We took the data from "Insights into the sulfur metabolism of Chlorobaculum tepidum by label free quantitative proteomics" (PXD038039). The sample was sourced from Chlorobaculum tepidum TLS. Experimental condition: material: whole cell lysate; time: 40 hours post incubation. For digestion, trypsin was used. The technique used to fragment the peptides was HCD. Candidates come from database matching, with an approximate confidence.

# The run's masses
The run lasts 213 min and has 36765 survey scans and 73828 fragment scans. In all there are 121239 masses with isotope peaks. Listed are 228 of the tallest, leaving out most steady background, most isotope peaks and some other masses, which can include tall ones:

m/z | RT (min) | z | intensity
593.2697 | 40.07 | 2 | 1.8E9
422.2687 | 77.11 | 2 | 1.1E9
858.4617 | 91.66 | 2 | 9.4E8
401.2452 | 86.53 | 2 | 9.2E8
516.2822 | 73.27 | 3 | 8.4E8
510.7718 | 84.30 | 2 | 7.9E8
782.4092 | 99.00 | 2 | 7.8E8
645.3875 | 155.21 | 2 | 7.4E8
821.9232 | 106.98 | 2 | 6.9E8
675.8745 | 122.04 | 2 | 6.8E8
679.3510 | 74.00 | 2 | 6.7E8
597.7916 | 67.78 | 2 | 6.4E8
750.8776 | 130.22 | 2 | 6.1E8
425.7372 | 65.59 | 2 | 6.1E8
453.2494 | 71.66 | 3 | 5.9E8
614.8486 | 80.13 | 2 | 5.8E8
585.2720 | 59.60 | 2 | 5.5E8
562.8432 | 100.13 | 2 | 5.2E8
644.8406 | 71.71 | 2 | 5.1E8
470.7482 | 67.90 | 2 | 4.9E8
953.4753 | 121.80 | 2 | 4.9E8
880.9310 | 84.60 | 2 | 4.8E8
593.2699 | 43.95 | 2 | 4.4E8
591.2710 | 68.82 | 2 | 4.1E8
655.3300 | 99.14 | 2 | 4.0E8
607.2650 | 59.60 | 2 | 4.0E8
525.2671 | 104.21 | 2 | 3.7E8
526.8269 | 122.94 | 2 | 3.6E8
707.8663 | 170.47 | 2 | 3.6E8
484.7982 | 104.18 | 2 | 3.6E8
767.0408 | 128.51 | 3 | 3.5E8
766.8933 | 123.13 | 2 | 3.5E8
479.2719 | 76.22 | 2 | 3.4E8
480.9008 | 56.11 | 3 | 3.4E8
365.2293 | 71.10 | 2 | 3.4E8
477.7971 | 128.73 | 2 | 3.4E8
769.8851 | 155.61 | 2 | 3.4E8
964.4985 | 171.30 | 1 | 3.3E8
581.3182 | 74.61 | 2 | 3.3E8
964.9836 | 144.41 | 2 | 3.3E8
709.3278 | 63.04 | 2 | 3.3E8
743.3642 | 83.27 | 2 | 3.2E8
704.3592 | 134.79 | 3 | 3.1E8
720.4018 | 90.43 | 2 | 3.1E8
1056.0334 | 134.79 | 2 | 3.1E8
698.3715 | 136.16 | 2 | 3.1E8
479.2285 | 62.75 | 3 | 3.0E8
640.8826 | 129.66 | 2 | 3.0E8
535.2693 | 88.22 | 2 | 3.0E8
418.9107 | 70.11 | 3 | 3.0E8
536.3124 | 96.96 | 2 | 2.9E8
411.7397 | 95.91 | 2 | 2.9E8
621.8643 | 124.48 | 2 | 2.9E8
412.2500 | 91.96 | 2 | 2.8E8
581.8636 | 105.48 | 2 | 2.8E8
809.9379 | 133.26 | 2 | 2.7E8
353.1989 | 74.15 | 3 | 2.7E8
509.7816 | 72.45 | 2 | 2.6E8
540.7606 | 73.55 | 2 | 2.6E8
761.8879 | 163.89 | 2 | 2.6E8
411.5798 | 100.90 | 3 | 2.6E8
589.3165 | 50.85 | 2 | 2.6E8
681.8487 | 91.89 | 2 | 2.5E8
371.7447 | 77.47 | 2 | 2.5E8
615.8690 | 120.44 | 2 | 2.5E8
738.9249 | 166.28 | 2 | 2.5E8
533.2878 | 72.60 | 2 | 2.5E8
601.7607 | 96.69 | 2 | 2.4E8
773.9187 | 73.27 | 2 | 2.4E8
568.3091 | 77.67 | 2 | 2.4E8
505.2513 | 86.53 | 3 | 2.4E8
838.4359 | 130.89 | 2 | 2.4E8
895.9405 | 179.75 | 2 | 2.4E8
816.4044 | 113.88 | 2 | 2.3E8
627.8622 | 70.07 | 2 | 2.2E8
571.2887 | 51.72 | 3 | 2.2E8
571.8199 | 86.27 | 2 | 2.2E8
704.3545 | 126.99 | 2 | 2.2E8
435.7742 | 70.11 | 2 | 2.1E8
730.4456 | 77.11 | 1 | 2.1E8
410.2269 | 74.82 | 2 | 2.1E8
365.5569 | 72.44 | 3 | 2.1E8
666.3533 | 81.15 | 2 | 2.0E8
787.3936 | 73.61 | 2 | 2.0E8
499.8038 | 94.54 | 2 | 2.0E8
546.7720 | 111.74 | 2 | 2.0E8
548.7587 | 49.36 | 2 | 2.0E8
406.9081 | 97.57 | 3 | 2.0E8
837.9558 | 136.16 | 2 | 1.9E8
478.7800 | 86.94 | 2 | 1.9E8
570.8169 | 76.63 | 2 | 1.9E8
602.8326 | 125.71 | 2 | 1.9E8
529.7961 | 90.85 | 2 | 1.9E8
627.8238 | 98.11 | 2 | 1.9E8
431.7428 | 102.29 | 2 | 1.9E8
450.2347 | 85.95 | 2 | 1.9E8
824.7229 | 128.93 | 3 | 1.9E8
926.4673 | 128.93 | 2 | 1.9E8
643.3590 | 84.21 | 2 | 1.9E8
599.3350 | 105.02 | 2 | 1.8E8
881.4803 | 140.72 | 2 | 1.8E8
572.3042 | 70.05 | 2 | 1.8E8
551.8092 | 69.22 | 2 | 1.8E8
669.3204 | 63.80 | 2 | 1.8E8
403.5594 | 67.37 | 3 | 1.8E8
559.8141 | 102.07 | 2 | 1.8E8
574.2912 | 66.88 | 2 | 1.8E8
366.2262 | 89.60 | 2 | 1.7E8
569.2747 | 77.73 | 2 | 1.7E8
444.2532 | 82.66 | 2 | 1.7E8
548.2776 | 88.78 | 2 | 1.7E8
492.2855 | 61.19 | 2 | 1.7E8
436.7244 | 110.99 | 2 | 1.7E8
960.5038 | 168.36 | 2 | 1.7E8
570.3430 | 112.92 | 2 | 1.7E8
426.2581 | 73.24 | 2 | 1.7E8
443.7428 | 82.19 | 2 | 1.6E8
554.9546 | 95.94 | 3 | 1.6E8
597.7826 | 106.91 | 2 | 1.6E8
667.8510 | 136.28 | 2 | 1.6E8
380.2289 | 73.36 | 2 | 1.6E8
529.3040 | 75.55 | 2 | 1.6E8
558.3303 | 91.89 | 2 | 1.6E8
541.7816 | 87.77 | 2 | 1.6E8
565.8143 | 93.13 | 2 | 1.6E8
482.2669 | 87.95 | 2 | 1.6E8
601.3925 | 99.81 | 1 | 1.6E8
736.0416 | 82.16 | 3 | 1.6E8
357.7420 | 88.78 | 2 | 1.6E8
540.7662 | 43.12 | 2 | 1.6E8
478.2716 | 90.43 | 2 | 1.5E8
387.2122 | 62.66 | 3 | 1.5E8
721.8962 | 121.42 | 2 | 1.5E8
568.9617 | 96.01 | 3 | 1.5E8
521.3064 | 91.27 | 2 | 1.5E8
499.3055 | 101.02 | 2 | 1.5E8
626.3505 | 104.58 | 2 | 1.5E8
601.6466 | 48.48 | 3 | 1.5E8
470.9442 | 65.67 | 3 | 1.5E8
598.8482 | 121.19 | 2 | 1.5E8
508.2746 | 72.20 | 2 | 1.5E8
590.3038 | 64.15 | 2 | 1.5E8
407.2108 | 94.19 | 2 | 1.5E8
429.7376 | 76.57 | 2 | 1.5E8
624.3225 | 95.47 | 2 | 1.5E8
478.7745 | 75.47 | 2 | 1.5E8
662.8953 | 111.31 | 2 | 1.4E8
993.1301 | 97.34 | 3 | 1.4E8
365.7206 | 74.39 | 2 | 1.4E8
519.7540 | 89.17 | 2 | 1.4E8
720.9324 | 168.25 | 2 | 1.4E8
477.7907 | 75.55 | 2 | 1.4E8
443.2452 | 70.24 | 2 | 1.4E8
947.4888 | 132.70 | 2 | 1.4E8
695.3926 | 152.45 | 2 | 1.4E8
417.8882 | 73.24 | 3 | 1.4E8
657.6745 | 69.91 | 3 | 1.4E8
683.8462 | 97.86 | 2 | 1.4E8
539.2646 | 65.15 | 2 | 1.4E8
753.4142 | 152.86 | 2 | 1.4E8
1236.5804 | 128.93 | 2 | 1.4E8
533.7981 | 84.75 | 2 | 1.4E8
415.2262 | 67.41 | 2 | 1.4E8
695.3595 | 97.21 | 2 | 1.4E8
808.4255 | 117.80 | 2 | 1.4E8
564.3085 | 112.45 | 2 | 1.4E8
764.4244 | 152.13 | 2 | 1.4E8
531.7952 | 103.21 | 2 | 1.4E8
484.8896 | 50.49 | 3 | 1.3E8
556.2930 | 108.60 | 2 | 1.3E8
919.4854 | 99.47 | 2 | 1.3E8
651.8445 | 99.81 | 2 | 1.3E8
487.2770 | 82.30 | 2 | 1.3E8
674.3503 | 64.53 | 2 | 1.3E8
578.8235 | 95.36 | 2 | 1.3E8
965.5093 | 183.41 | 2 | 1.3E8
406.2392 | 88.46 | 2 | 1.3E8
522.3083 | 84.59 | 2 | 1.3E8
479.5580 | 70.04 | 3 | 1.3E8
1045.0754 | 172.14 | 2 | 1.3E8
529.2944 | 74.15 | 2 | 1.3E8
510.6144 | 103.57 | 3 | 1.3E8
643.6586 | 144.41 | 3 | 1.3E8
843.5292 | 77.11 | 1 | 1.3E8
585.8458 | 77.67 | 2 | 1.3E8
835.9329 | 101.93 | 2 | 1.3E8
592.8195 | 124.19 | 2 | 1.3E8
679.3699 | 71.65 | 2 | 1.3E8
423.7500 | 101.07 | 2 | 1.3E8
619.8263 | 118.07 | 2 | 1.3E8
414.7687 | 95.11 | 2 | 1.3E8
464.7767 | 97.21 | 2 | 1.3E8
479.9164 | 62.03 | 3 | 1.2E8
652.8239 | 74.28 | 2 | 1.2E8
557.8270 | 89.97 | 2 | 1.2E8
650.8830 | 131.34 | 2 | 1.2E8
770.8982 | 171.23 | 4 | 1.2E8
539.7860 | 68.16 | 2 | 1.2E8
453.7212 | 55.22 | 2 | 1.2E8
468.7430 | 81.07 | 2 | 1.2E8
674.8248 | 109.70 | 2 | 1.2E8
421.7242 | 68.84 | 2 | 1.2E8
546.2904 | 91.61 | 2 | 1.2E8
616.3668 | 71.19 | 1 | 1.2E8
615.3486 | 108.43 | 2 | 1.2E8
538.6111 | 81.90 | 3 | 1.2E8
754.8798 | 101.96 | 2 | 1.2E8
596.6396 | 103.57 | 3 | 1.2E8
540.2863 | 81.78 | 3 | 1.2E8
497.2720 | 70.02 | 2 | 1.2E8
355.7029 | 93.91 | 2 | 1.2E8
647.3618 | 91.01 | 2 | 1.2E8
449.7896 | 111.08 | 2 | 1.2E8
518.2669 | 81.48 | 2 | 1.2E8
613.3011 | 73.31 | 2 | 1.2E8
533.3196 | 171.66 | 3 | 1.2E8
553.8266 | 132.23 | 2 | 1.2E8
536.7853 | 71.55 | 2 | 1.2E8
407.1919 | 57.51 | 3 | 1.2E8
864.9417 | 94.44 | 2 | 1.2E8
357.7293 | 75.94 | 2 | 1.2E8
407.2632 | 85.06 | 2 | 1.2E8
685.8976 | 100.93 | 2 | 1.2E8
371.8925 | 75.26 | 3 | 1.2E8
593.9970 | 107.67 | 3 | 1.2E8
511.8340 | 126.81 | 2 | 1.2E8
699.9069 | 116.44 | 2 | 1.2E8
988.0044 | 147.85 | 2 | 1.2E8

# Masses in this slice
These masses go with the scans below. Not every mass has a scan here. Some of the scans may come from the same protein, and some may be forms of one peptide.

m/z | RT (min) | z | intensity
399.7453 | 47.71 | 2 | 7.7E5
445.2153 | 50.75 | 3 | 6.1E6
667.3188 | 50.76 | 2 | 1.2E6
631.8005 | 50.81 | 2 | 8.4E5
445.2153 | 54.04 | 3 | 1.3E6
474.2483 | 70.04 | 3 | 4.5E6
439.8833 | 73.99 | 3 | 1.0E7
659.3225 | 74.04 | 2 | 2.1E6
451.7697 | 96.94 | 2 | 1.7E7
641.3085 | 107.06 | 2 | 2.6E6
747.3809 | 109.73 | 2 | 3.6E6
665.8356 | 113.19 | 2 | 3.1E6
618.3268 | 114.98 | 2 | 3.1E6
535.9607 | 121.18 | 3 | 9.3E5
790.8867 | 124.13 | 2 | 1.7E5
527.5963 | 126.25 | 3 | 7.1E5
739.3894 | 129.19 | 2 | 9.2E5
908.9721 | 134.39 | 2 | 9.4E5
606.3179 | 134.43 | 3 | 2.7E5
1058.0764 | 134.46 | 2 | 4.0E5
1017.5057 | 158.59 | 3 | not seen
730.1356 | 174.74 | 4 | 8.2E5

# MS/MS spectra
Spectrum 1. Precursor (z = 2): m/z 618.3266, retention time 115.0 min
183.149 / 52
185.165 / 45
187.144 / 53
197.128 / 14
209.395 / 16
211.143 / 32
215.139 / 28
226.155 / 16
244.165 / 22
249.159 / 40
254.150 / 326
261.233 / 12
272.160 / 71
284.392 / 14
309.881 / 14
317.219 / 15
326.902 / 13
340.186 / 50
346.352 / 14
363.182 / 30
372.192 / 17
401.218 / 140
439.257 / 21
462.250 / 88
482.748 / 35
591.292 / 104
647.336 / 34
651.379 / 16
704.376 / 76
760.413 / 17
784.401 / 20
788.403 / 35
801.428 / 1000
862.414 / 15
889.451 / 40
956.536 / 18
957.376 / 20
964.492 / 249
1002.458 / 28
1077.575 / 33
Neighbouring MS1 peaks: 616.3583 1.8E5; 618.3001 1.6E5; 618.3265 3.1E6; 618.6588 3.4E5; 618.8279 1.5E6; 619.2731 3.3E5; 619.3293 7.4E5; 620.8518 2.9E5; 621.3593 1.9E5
Call: GTIYPIEVGMR
Est. probability: 99%
Other possibilities: nothing close
From: Phosphomethylpyrimidine synthase (thiC, Q8KCH9)
Peak annotations: 363.182 -> y3, 462.250 -> y4, 591.292 -> y5, 704.376 -> y6, 801.428 -> y7, 401.218 -> y7²⁺, 964.492 -> y8, 482.748 -> y8²⁺, 1077.575 -> y9, 272.160 -> b3, 784.401 -> y7-NH3, 254.150 -> b3-H2O, 244.165 -> a3, 183.149 -> internal PI-CO, 187.144 -> internal TI-CO, 197.128 -> internal TI-H2O, 211.143 -> internal PI, 215.139 -> internal TI, 340.186 -> internal PIE, 439.257 -> internal PIEV

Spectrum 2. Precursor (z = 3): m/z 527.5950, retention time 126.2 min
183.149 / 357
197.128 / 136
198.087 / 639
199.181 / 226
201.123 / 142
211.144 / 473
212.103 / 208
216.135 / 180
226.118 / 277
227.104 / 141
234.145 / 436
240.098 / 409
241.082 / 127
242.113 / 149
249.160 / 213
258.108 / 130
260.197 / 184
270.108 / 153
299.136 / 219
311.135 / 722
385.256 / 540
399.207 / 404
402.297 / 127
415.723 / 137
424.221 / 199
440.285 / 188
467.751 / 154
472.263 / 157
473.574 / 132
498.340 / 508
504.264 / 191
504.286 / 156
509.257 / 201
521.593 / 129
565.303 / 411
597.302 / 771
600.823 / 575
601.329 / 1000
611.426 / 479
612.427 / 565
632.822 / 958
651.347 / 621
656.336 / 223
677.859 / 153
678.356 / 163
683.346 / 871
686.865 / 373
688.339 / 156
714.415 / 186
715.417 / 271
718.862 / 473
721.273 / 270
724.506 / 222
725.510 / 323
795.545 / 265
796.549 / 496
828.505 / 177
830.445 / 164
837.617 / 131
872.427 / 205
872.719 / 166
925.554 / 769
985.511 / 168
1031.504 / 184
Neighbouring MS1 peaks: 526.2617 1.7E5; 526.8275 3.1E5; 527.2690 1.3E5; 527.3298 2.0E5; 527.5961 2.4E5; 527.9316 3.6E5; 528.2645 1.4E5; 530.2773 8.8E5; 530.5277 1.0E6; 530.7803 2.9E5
Call: GSATAWLRDELM(+15.99)SK
Est. probability: 90%
Other possibilities: nothing close
From: Phosphomethylpyrimidine synthase (thiC, Q8KCH9)
Peak annotations: 234.145 -> y2, 504.264 -> y8²⁺, 597.302 -> y9²⁺, 632.822 -> y10²⁺, 683.346 -> y11²⁺, 718.862 -> y12²⁺, 216.135 -> y2-H2O, 472.263 -> y8-CH4SO²⁺, 565.303 -> y9-CH4SO²⁺, 600.823 -> y10-CH4SO²⁺, 651.347 -> y11-CH4SO²⁺, 686.865 -> y12-CH4SO²⁺, 198.087 -> b3-H2O, 299.136 -> b4-H2O, 521.593 -> p-H2O³⁺
Probably mixed in: EQALIIPIR, charge 2, m/z 526.83; its peaks: 258.108 -> b2, 385.256 -> y3, 498.340 -> y4, 611.426 -> y5, 724.506 -> y6, 795.545 -> y7

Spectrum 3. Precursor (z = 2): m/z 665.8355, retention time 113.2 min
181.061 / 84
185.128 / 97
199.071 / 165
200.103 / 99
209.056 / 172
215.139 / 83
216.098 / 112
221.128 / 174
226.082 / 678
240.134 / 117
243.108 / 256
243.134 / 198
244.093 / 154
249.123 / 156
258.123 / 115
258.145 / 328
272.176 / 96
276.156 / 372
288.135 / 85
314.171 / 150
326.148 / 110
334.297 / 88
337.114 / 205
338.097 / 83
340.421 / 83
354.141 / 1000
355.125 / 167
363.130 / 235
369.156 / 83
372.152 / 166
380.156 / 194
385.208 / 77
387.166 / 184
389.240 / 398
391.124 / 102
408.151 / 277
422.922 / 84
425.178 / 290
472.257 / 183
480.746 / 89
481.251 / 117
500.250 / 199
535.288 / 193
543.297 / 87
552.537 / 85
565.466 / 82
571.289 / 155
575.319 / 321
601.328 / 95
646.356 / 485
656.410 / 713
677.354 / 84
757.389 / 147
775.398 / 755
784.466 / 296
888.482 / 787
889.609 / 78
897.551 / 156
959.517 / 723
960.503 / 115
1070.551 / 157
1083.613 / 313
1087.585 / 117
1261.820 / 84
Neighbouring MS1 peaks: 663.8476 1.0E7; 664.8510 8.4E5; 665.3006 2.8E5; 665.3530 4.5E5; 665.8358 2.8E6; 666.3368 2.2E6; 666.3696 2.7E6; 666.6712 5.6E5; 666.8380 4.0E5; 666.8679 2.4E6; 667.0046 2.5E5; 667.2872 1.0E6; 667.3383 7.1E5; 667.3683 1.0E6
Call: ENQALEAWIEK
Est. probability: 99%
Other possibilities: nothing close
From: Phosphomethylpyrimidine synthase (thiC, Q8KCH9)
Peak annotations: 276.156 -> y2, 389.240 -> y3, 575.319 -> y4, 646.356 -> y5, 775.398 -> y6, 888.482 -> y7, 959.517 -> y8, 1087.585 -> y9, 244.093 -> b2, 372.152 -> b3, 258.145 -> y2-H2O, 757.389 -> y6-H2O, 1070.551 -> y9-NH3, 535.288 -> y9-H2O²⁺, 226.082 -> b2-H2O, 354.141 -> b3-H2O, 355.125 -> b3-NH3, 425.178 -> b4-H2O, 216.098 -> a2, 185.128 -> internal AL, 200.103 -> internal QA, 215.139 -> internal LE-CO, 243.108 -> internal NQ, 243.134 -> internal LE, 258.123 -> internal AW, 314.171 -> internal ALE, 369.156 -> internal EAW-H2O, 385.208 -> internal ALEA, 387.166 -> internal EAW, 500.250 -> internal LEAW
Probably mixed in: FTGELQPGITLR, charge 2, m/z 666.37; its peaks: 249.123 -> b2, 656.410 -> y6, 784.466 -> y7, 897.551 -> y8, 1083.613 -> y10

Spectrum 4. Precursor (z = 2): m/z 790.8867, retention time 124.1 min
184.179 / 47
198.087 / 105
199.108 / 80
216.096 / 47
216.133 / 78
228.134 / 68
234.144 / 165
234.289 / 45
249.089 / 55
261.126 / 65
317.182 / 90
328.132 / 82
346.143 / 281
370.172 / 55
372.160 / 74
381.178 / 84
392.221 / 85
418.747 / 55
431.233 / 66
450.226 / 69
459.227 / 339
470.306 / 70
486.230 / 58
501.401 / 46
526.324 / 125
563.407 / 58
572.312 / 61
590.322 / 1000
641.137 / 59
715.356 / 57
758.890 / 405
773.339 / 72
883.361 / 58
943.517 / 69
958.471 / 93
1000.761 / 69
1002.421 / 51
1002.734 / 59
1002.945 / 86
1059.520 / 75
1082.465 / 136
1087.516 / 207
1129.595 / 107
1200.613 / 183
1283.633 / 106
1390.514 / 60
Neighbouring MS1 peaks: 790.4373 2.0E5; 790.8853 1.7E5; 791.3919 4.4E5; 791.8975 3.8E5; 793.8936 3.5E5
Call: GSATAWLRDELM(+15.99)SK
Est. probability: 90%
Other possibilities: nothing close
From: Phosphomethylpyrimidine synthase (thiC, Q8KCH9)
Peak annotations: 234.144 -> y2, 381.178 -> y3, 216.096 -> b3, 958.471 -> b9, 1087.516 -> b10, 1200.613 -> b11, 216.133 -> y2-H2O, 317.182 -> y3-CH4SO, 943.517 -> y8-CH4SO, 1129.595 -> y9-CH4SO, 198.087 -> b3-H2O, 370.172 -> b5-H2O, 1283.633 -> b12-CH4SO, 1059.520 -> a10, 758.890 -> p-CH4SO²⁺

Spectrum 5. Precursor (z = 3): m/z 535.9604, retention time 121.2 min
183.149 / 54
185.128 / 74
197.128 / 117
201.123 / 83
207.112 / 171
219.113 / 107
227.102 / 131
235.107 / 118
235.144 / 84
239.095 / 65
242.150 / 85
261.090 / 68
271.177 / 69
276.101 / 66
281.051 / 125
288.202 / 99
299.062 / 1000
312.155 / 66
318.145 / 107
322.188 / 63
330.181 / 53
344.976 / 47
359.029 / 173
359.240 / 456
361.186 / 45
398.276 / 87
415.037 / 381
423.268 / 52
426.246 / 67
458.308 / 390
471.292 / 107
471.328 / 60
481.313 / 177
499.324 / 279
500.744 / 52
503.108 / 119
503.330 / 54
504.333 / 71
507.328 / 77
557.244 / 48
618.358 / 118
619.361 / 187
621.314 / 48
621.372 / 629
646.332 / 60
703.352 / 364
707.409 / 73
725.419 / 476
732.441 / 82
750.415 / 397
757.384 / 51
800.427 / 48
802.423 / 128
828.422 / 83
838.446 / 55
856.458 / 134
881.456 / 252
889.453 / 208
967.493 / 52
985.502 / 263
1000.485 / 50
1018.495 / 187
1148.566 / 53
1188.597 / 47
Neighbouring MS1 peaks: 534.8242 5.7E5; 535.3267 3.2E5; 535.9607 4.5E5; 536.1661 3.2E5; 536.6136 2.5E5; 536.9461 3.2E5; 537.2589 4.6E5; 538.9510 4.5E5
Call: KGIVTPEMEYVAIR
Est. probability: 99%
Other possibilities: nothing close
From: Phosphomethylpyrimidine synthase (thiC, Q8KCH9)
Peak annotations: 288.202 -> y2, 359.240 -> y3, 458.308 -> y4, 621.372 -> y5, 750.415 -> y6, 881.456 -> y7, 398.276 -> b4, 499.324 -> b5, 725.419 -> b7, 856.458 -> b8, 985.502 -> b9, 1148.566 -> b10, 271.177 -> y2-NH3, 481.313 -> b5-H2O, 707.409 -> b7-H2O, 838.446 -> b8-H2O, 967.493 -> b9-H2O, 471.328 -> a5, 185.128 -> internal AI, 201.123 -> internal VT, 227.102 -> internal PE, 261.090 -> internal EM
Probably mixed in: FSLAGIESVGGYHAAK, charge 3, m/z 536.28; its peaks: 235.107 -> b2, 426.246 -> y4, 646.332 -> y6, 703.352 -> y7, 802.423 -> y8, 889.453 -> y9, 1018.495 -> y10, 1188.597 -> y12

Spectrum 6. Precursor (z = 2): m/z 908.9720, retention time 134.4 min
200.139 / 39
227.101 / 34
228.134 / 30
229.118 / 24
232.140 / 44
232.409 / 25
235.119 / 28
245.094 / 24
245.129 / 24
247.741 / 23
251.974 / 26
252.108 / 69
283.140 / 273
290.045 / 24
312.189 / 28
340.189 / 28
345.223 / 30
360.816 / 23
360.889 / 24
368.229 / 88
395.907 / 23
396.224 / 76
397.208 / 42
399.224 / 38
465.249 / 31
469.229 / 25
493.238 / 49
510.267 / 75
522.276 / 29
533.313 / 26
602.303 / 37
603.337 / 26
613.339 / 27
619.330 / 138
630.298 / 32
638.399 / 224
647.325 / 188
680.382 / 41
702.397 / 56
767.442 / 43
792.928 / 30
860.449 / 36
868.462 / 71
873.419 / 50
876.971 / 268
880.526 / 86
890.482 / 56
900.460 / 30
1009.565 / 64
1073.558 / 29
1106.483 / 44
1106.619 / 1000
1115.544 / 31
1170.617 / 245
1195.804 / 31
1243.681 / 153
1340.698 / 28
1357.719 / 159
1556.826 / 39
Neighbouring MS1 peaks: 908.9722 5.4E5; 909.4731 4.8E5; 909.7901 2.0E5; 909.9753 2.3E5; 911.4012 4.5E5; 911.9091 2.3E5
Call: PANINHPEIEPM(+15.99)IIGR
Est. probability: 98%
Other possibilities: nothing close
From: Phosphomethylpyrimidine synthase (thiC, Q8KCH9)
Peak annotations: 232.140 -> y2, 345.223 -> y3, 702.397 -> y6, 1073.558 -> y9, 1170.617 -> y10, 860.449 -> y15²⁺, 283.140 -> b3, 396.224 -> b4, 510.267 -> b5, 647.325 -> b6, 873.419 -> b8, 1115.544 -> b10, 638.399 -> y6-CH4SO, 767.442 -> y7-CH4SO, 880.526 -> y8-CH4SO, 1009.565 -> y9-CH4SO, 1106.619 -> y10-CH4SO, 1243.681 -> y11-CH4SO, 1357.719 -> y12-CH4SO, 493.238 -> b5-NH3, 630.298 -> b6-NH3, 368.229 -> a4, 619.330 -> a6, 876.971 -> p-CH4SO²⁺, 900.460 -> p-NH3²⁺, 340.189 -> internal PEI, 469.229 -> internal PEIE

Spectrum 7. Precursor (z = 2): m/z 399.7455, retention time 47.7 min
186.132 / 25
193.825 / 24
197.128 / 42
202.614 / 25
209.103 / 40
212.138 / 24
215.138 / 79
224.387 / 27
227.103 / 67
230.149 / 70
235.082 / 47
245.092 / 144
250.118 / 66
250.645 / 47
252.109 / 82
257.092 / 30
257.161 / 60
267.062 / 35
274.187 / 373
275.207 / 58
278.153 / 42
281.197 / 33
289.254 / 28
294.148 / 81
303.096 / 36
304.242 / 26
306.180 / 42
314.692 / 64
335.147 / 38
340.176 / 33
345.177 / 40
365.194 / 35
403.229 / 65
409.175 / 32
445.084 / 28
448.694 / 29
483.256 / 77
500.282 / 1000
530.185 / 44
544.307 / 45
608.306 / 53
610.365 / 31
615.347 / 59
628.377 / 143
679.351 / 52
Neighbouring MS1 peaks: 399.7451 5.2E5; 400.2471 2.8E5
Call: unknown

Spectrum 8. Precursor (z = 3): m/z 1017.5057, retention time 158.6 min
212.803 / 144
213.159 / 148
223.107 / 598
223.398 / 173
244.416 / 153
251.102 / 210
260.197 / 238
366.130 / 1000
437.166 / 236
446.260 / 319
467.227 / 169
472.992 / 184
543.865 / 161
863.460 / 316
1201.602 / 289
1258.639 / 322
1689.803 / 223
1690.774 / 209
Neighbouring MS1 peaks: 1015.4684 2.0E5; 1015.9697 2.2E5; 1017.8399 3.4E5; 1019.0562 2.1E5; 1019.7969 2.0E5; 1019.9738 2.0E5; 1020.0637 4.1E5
Call: SYDVAISLGDALRPGSIGDANDAAQFGELK
Est. probability: 60%
Other possibilities: nothing close
From: Phosphomethylpyrimidine synthase (thiC, Q8KCH9), if the peptide is right
Peak annotations: 260.197 -> y2, 446.260 -> y4, 863.460 -> y8, 1689.803 -> y17, 1201.602 -> y24²⁺, 251.102 -> b2, 366.130 -> b3, 223.107 -> a2

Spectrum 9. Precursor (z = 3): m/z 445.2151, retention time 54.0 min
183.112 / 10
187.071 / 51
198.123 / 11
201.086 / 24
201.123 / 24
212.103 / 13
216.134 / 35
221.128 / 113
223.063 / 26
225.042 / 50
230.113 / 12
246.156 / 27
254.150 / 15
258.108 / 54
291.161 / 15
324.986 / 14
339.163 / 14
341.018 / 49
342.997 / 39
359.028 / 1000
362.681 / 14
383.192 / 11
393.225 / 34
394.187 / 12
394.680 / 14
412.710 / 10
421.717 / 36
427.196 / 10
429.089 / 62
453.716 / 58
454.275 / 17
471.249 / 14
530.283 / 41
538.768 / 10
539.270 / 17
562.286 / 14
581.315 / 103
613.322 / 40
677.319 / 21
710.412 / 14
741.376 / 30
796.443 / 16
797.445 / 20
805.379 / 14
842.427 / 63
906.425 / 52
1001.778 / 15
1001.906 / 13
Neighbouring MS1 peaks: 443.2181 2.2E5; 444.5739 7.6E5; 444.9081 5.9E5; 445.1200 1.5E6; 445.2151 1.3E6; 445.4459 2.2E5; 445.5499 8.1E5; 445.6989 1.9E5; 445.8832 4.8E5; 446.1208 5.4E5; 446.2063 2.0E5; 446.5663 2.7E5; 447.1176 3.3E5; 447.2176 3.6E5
Call: AGEAVTQM(+15.99)HFAR
Est. probability: 90%
Other possibilities: nothing close
From: Phosphomethylpyrimidine synthase (thiC, Q8KCH9)
Peak annotations: 246.156 -> y2, 393.225 -> y3, 530.283 -> y4, 677.319 -> y5, 339.163 -> y5²⁺, 805.379 -> y6, 906.425 -> y7, 453.716 -> y7²⁺, 538.768 -> y9²⁺, 258.108 -> b3, 613.322 -> y5-CH4SO, 741.376 -> y6-CH4SO, 394.680 -> y6-NH3²⁺, 842.427 -> y7-CH4SO, 421.717 -> y7-CH4SO²⁺, 230.113 -> a3

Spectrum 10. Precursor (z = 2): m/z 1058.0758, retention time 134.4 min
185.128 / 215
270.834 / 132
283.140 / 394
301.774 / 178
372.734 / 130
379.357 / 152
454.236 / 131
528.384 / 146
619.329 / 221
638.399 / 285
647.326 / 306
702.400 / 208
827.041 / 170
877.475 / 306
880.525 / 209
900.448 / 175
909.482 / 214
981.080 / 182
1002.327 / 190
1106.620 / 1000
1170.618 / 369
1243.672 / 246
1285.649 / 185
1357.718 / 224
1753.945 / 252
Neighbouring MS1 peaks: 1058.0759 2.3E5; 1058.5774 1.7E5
Call: AIIPANINHPEIEPM(+15.99)IIGR selected as M+1
Est. probability: 60%
Other possibilities: nothing close
From: Phosphomethylpyrimidine synthase (thiC, Q8KCH9), if the peptide is right
Peak annotations: 702.400 -> y6, 185.128 -> b2, 1170.618 -> b11, 638.399 -> y6-CH4SO, 880.525 -> y8-CH4SO, 1106.620 -> y10-CH4SO, 1243.672 -> y11-CH4SO, 1357.718 -> y12-CH4SO, 900.448 -> y16-NH3²⁺

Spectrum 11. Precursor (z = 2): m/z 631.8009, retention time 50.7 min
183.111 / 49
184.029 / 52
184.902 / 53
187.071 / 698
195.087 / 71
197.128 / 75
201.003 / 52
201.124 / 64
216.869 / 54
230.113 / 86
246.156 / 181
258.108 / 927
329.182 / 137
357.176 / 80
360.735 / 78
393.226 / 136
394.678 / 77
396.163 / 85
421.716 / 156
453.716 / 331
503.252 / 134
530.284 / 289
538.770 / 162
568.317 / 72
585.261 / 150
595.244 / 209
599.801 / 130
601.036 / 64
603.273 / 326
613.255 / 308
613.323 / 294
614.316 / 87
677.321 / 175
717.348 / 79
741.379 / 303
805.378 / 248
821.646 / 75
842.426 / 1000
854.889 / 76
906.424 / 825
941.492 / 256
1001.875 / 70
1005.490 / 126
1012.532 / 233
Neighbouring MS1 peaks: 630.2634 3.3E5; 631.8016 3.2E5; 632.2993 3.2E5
Relative to scan 9, the neutral mass is about 71.04 Da lighter. Recurring here: scan 9's y2, y3, y4, y5, y6, y7, y7²⁺ and y9²⁺. Shifted by that mass: scan 9's b3 to 187.071 (b2 here).
Call: GEAVTQM(+15.99)HFAR
Est. probability: 99%
Other possibilities: nothing close
From: Phosphomethylpyrimidine synthase (thiC, Q8KCH9)
Peak annotations: 246.156 -> y2, 393.226 -> y3, 530.284 -> y4, 677.321 -> y5, 805.378 -> y6, 906.424 -> y7, 453.716 -> y7²⁺, 1005.490 -> y8, 503.252 -> y8²⁺, 538.770 -> y9²⁺, 187.071 -> b2, 258.108 -> b3, 357.176 -> b4, 613.323 -> y5-CH4SO, 741.379 -> y6-CH4SO, 394.678 -> y6-NH3²⁺, 842.426 -> y7-CH4SO, 421.716 -> y7-CH4SO²⁺, 941.492 -> y8-CH4SO, 1012.532 -> y9-CH4SO, 230.113 -> a3, 329.182 -> a4, 599.801 -> p-CH4SO²⁺, 183.111 -> internal VT-H2O, 201.124 -> internal VT

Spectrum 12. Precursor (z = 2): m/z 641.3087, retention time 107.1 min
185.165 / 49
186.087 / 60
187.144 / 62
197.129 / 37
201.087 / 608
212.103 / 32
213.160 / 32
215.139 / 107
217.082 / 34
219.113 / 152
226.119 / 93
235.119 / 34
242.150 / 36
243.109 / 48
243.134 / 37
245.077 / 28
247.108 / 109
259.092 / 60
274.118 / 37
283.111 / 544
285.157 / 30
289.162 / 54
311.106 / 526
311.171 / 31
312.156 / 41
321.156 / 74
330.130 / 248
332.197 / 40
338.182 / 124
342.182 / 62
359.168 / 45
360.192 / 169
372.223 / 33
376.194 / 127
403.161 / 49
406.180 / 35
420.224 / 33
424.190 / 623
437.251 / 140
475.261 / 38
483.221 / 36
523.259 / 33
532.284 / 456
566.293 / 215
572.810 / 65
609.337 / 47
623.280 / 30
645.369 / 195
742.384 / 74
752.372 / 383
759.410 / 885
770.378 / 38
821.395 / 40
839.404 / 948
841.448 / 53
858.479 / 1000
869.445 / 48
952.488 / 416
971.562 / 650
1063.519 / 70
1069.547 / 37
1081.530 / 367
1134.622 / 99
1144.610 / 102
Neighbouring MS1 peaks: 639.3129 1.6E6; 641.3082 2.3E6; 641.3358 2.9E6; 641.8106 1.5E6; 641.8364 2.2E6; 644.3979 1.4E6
Call: AEELSWEVYR
Est. probability: 99%
Other possibilities: nothing close
From: Phosphomethylpyrimidine synthase (thiC, Q8KCH9)
Peak annotations: 338.182 -> y2, 437.251 -> y3, 566.293 -> y4, 752.372 -> y5, 839.404 -> y6, 952.488 -> y7, 1081.530 -> y8, 201.087 -> b2, 330.130 -> b3, 321.156 -> y2-NH3, 420.224 -> y3-NH3, 821.395 -> y6-H2O, 1063.519 -> y8-H2O, 403.161 -> internal SWE
Probably mixed in: M(+15.99)YLVNLGVSGGR, charge 2, m/z 641.33; its peaks: 289.162 -> y3, 311.106 -> b2, 376.194 -> y4, 424.190 -> b3, 475.261 -> y5, 523.259 -> b4, 532.284 -> y6, 645.369 -> y7, 759.410 -> y8, 858.479 -> y9, 971.562 -> y10, 1134.622 -> y11

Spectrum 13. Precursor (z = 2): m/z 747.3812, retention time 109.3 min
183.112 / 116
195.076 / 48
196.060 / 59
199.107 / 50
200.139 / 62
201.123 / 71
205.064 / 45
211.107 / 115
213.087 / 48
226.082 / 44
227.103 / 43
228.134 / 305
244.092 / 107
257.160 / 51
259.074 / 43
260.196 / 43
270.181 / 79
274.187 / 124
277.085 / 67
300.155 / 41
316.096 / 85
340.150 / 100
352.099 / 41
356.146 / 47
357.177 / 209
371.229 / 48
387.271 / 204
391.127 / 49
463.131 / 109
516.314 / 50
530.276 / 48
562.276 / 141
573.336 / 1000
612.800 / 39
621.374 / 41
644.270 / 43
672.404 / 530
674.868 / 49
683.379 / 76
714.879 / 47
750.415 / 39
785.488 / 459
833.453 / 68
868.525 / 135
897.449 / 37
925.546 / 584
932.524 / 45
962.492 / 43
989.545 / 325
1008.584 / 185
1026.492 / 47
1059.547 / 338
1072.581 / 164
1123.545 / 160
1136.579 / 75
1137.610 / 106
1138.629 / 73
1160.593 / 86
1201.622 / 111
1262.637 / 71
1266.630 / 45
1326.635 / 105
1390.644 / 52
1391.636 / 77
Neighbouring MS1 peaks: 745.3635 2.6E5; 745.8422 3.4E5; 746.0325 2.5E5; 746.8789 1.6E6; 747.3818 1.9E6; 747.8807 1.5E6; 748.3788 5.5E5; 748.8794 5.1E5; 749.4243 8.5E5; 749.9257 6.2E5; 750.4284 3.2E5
Call: GIVTPEM(+15.99)EYVAIR
Est. probability: 65%
Other possibilities: nothing close
From: Phosphomethylpyrimidine synthase (thiC, Q8KCH9), if the peptide is right
Peak annotations: 621.374 -> y5, 750.415 -> y6, 897.449 -> y7, 1026.492 -> y8, 1123.545 -> y9, 562.276 -> y9²⁺, 612.800 -> y10²⁺, 270.181 -> b3, 371.229 -> b4, 833.453 -> y7-CH4SO, 962.492 -> y8-CH4SO, 1059.547 -> y9-CH4SO, 530.276 -> y9-CH4SO²⁺, 1160.593 -> y10-CH4SO

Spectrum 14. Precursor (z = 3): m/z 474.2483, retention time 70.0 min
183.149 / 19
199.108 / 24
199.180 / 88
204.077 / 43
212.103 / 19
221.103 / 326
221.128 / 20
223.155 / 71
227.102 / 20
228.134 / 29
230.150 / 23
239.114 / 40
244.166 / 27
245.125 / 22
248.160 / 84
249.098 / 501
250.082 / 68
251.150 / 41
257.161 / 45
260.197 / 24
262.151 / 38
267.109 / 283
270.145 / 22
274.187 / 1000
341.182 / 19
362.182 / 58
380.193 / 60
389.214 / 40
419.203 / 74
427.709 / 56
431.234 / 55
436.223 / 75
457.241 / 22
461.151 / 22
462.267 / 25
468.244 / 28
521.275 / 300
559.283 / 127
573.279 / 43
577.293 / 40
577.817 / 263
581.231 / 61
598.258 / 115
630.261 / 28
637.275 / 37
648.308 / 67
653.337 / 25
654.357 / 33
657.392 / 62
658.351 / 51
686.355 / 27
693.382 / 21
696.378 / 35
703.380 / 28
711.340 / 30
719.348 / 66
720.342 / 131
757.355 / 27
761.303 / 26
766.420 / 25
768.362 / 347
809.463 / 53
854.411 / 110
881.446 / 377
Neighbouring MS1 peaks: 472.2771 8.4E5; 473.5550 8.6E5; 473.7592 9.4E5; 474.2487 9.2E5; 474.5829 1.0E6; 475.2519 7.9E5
Call: EHLGLPNRDDVR
Est. probability: 90%
Other possibilities: nothing close
From: Phosphomethylpyrimidine synthase (thiC, Q8KCH9)
Peak annotations: 274.187 -> y2, 389.214 -> y3, 436.223 -> y7²⁺, 521.275 -> y9²⁺, 577.817 -> y10²⁺, 431.234 -> y11³⁺, 267.109 -> b2, 380.193 -> b3, 257.161 -> y2-NH3, 757.355 -> y6-NH3, 854.411 -> y7-NH3, 427.709 -> y7-NH3²⁺, 249.098 -> b2-H2O, 362.182 -> b3-H2O, 419.203 -> b4-H2O, 239.114 -> a2, 468.244 -> p-H2O³⁺, 212.103 -> internal PN, 223.155 -> internal HL-CO, 251.150 -> internal HL, 598.258 -> internal PNRDD

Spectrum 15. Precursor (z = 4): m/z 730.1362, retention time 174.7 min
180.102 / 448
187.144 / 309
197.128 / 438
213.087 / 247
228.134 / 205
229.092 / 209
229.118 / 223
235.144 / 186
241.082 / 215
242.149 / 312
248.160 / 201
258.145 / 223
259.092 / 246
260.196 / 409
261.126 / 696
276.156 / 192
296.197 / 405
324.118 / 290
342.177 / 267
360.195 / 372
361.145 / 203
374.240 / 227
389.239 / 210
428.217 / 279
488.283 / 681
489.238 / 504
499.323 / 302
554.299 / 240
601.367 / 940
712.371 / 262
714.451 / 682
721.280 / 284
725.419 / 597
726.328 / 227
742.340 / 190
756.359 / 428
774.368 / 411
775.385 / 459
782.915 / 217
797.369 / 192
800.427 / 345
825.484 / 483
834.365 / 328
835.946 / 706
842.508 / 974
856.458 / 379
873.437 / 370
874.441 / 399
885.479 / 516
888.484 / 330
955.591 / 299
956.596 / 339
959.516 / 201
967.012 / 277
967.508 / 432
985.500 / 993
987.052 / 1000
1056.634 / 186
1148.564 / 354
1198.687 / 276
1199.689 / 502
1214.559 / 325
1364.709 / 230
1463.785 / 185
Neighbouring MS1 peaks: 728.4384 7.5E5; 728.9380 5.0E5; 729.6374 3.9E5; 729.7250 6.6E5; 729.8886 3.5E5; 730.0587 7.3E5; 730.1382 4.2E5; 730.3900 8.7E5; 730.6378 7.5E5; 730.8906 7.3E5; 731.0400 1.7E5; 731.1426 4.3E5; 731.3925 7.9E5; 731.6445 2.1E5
Against scan 5, this peptide measures about 1311.66 Da heavier. Recurring here: scan 5's b5, b7, b8, b9 and b10.
Call: KGIVTPEMEYVAIRENQALEAWIEK
Est. probability: 99%
Other possibilities: nothing close
From: Phosphomethylpyrimidine synthase (thiC, Q8KCH9)
Peak annotations: 276.156 -> y2, 389.239 -> y3, 888.484 -> y7, 959.516 -> y8, 800.427 -> y13²⁺, 835.946 -> y14²⁺, 885.479 -> y15²⁺, 967.012 -> y16²⁺, 499.323 -> b5, 725.419 -> b7, 856.458 -> b8, 985.500 -> b9, 1148.564 -> b10, 258.145 -> y2-H2O, 967.508 -> y16²⁺ iso1
Probably mixed in: IM(+15.99)VEPTSVEETIQILNNIK, charge 3, m/z 729.72; its peaks: 260.196 -> y2, 261.126 -> b2, 360.195 -> b3, 374.240 -> y3, 488.283 -> y4, 489.238 -> b4, 601.367 -> y5, 714.451 -> y6, 774.368 -> b7, 842.508 -> y7, 873.437 -> b8, 955.591 -> y8, 1056.634 -> y9

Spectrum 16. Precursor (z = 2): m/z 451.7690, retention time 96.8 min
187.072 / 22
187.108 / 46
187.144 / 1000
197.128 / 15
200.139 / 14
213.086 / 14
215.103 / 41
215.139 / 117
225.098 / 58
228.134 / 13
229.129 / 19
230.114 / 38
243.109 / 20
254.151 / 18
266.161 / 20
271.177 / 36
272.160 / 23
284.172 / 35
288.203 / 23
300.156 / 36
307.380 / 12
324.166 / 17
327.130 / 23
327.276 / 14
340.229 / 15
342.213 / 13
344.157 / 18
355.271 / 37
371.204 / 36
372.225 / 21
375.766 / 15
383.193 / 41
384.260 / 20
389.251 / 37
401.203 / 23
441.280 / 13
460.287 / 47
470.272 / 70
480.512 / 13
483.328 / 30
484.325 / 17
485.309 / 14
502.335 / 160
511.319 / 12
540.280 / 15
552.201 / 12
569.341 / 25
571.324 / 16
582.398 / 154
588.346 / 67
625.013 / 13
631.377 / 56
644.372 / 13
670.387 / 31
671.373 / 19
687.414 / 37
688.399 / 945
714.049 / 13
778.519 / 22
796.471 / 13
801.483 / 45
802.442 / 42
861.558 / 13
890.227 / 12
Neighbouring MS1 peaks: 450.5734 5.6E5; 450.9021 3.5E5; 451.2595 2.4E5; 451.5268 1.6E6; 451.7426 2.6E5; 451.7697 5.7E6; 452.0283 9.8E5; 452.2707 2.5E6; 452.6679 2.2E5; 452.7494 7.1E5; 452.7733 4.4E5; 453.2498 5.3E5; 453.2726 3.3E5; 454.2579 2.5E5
Call: TLGELTLR
Est. probability: 99%
Other possibilities: nothing close
From: Phosphomethylpyrimidine synthase (thiC, Q8KCH9)
Peak annotations: 288.203 -> y2, 389.251 -> y3, 502.335 -> y4, 631.377 -> y5, 688.399 -> y6, 801.483 -> y7, 215.139 -> b2, 272.160 -> b3, 401.203 -> b4, 271.177 -> y2-NH3, 372.225 -> y3-NH3, 484.325 -> y4-H2O, 485.309 -> y4-NH3, 670.387 -> y6-H2O, 671.373 -> y6-NH3, 197.128 -> b2-H2O, 254.151 -> b3-H2O, 383.193 -> b4-H2O, 187.144 -> a2, 187.072 -> internal GE, 300.156 -> internal LGE

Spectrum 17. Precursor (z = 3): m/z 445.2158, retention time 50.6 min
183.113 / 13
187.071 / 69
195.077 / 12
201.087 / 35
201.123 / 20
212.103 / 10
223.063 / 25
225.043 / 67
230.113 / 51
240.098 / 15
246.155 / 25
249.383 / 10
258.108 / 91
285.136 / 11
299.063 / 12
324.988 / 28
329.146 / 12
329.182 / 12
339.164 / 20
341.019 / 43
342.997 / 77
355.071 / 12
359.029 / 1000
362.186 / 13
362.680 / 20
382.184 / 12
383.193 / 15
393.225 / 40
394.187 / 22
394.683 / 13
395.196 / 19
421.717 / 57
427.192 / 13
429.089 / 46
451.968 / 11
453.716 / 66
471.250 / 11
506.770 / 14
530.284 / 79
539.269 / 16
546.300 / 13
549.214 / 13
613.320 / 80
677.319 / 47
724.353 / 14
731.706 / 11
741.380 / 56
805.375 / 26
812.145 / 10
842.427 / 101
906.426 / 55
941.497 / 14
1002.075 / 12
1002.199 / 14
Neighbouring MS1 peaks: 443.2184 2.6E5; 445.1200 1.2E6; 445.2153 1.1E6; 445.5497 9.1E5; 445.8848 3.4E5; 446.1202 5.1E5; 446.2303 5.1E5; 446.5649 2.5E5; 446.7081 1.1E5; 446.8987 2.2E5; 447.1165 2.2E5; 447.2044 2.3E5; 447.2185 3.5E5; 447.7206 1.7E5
Same precursor as scan 9, but 3 min earlier. Recurring here: that scan's y2, y3, y4, y5, y5²⁺, y6, y7 and y7²⁺.
Call: AGEAVTQM(+15.99)HFAR
Est. probability: 99%
Other possibilities: nothing close
From: Phosphomethylpyrimidine synthase (thiC, Q8KCH9)
Peak annotations: 246.155 -> y2, 393.225 -> y3, 530.284 -> y4, 677.319 -> y5, 339.164 -> y5²⁺, 805.375 -> y6, 906.426 -> y7, 453.716 -> y7²⁺, 258.108 -> b3, 329.146 -> b4, 613.320 -> y5-CH4SO, 741.380 -> y6-CH4SO, 394.683 -> y6-NH3²⁺, 842.427 -> y7-CH4SO, 421.717 -> y7-CH4SO²⁺, 941.497 -> y8-CH4SO, 240.098 -> b3-H2O, 230.113 -> a3, 329.182 -> internal VTQ

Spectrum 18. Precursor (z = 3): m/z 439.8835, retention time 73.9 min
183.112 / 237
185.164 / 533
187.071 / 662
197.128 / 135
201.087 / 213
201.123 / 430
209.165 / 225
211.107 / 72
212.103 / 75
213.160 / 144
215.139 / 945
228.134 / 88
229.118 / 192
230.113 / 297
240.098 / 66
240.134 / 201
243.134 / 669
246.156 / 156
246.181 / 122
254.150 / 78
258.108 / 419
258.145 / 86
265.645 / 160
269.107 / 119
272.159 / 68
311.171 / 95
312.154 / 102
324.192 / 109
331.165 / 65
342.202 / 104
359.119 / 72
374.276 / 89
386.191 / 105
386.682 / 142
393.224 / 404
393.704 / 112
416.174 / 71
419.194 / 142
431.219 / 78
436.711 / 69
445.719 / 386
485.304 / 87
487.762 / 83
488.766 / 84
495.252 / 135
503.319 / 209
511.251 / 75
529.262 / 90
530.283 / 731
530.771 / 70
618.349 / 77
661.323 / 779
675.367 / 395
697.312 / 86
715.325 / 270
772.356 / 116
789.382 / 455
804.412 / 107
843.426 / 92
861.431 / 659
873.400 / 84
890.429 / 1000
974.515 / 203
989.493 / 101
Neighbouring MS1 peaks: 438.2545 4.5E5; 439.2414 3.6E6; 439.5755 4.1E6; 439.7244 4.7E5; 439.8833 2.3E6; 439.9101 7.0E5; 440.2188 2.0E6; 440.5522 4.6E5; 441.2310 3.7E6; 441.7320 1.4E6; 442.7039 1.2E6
Relative to scan 9, the neutral mass is about 15.99 Da lighter. Recurring here: scan 9's b3, y2, y3 and y4. Shifted by that mass, divided by the ion's charge: scan 9's y5 to 661.323, y5²⁺ to 331.165, y6 to 789.382, y7 to 890.429, y7²⁺ to 445.719.
Call: AGEAVTQMHFAR
Est. probability: 99%
Other possibilities: nothing close
From: Phosphomethylpyrimidine synthase (thiC, Q8KCH9)
Peak annotations: 246.156 -> y2, 393.224 -> y3, 530.283 -> y4, 265.645 -> y4²⁺, 661.323 -> y5, 331.165 -> y5²⁺, 789.382 -> y6, 890.429 -> y7, 445.719 -> y7²⁺, 989.493 -> y8, 495.252 -> y8²⁺, 530.771 -> y9²⁺, 258.108 -> b3, 529.262 -> b6, 772.356 -> y6-NH3, 386.682 -> y6-NH3²⁺, 873.400 -> y7-NH3, 436.711 -> y7-H2O²⁺, 240.098 -> b3-H2O, 511.251 -> b6-H2O, 230.113 -> a3, 254.150 -> internal AVT-H2O, 272.159 -> internal AVT, 416.174 -> internal MHF
Probably mixed in: LEVLGEGDEKVK, charge 3, m/z 439.24; its peaks: 243.134 -> b2, 246.181 -> y2, 342.202 -> b3, 374.276 -> y3, 503.319 -> y4, 618.349 -> y5, 675.367 -> y6, 804.412 -> y7, 861.431 -> y8, 974.515 -> y9

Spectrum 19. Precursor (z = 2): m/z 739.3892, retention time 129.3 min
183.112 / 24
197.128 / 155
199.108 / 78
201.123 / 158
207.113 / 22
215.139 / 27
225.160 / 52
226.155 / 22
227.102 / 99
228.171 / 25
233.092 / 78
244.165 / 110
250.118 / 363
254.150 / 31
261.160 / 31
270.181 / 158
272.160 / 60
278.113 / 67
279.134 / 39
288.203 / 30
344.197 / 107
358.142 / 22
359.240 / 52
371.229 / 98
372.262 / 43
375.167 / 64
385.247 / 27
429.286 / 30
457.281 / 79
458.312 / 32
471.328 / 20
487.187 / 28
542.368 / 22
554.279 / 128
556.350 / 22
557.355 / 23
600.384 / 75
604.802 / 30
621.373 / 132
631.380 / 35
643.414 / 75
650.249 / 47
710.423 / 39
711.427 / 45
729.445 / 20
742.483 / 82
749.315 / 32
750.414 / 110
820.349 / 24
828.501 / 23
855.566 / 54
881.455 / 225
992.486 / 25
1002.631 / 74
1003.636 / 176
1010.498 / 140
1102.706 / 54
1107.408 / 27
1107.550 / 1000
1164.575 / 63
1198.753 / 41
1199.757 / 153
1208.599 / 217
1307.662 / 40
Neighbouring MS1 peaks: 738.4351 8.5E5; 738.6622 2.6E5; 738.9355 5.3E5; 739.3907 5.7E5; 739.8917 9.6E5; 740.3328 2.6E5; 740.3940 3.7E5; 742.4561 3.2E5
Relative to scan 5, this peptide measures about 128.10 Da lighter. Shared peaks include that scan's y2, y3, y4, y5, y6 and y7. Moved by the same mass: scan 5's b4 to 270.181 (b3 here), b5 to 371.229 (b4 here).
Call: GIVTPEMEYVAIR
Est. probability: 99%
Other possibilities: nothing close
From: Phosphomethylpyrimidine synthase (thiC, Q8KCH9)
Peak annotations: 288.203 -> y2, 359.240 -> y3, 458.312 -> y4, 621.373 -> y5, 750.414 -> y6, 881.455 -> y7, 1010.498 -> y8, 1107.550 -> y9, 554.279 -> y9²⁺, 1208.599 -> y10, 604.802 -> y10²⁺, 1307.662 -> y11, 270.181 -> b3, 371.229 -> b4, 992.486 -> y8-H2O, 183.112 -> internal VT-H2O, 199.108 -> internal TP, 201.123 -> internal VT, 227.102 -> internal PE, 358.142 -> internal PEM, 487.187 -> internal PEME, 650.249 -> internal PEMEY, 749.315 -> internal PEMEYV
Probably mixed in: NYPVFLVTAVKPK, charge 2, m/z 738.43; its peaks: 244.165 -> y2, 278.113 -> b2, 372.262 -> y3, 375.167 -> b3, 471.328 -> y4, 542.368 -> y5, 643.414 -> y6, 742.483 -> y7, 855.566 -> y8, 1002.631 -> y9, 1198.753 -> y11

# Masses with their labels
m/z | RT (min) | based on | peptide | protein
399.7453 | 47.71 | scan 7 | unlabelled | -
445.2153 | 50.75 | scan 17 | AGEAVTQM(+15.99)HFAR | thiC
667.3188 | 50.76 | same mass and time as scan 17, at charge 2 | AGEAVTQM(+15.99)HFAR | thiC
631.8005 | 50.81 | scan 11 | GEAVTQM(+15.99)HFAR | thiC
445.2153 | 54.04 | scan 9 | AGEAVTQM(+15.99)HFAR | thiC
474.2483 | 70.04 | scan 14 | EHLGLPNRDDVR | thiC
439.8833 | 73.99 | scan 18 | AGEAVTQMHFAR | thiC
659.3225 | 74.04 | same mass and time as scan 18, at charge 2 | AGEAVTQMHFAR | thiC
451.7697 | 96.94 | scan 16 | TLGELTLR | thiC
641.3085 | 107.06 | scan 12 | AEELSWEVYR | thiC
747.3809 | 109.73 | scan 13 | GIVTPEM(+15.99)EYVAIR (uncertain) | thiC, if the peptide is right
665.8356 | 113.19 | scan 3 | ENQALEAWIEK | thiC
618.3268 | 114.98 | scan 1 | GTIYPIEVGMR | thiC
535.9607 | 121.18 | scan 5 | KGIVTPEMEYVAIR | thiC
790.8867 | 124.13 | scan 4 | GSATAWLRDELM(+15.99)SK | thiC
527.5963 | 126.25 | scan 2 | GSATAWLRDELM(+15.99)SK | thiC
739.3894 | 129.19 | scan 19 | GIVTPEMEYVAIR | thiC
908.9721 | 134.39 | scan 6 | PANINHPEIEPM(+15.99)IIGR | thiC
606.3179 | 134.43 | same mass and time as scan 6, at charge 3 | PANINHPEIEPM(+15.99)IIGR | thiC
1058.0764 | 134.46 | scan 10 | AIIPANINHPEIEPM(+15.99)IIGR selected as M+1 (uncertain) | thiC, if the peptide is right
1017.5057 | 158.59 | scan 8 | SYDVAISLGDALRPGSIGDANDAAQFGELK (uncertain) | thiC, if the peptide is right
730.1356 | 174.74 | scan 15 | KGIVTPEMEYVAIRENQALEAWIEK | thiC

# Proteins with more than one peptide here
- Scans 1, 2, 3, 4, 5, 6, 9, 11, 12, 14, 15, 16, 17, 18 and 19: 12 peptides of Phosphomethylpyrimidine synthase (thiC, Q8KCH9). These scans cover residues 25-35, 108-144, 167-182, 259-268, 367-374, 452-463 and 481-494 of its 556 residues. Scans 8, 10 and 13 may belong here too.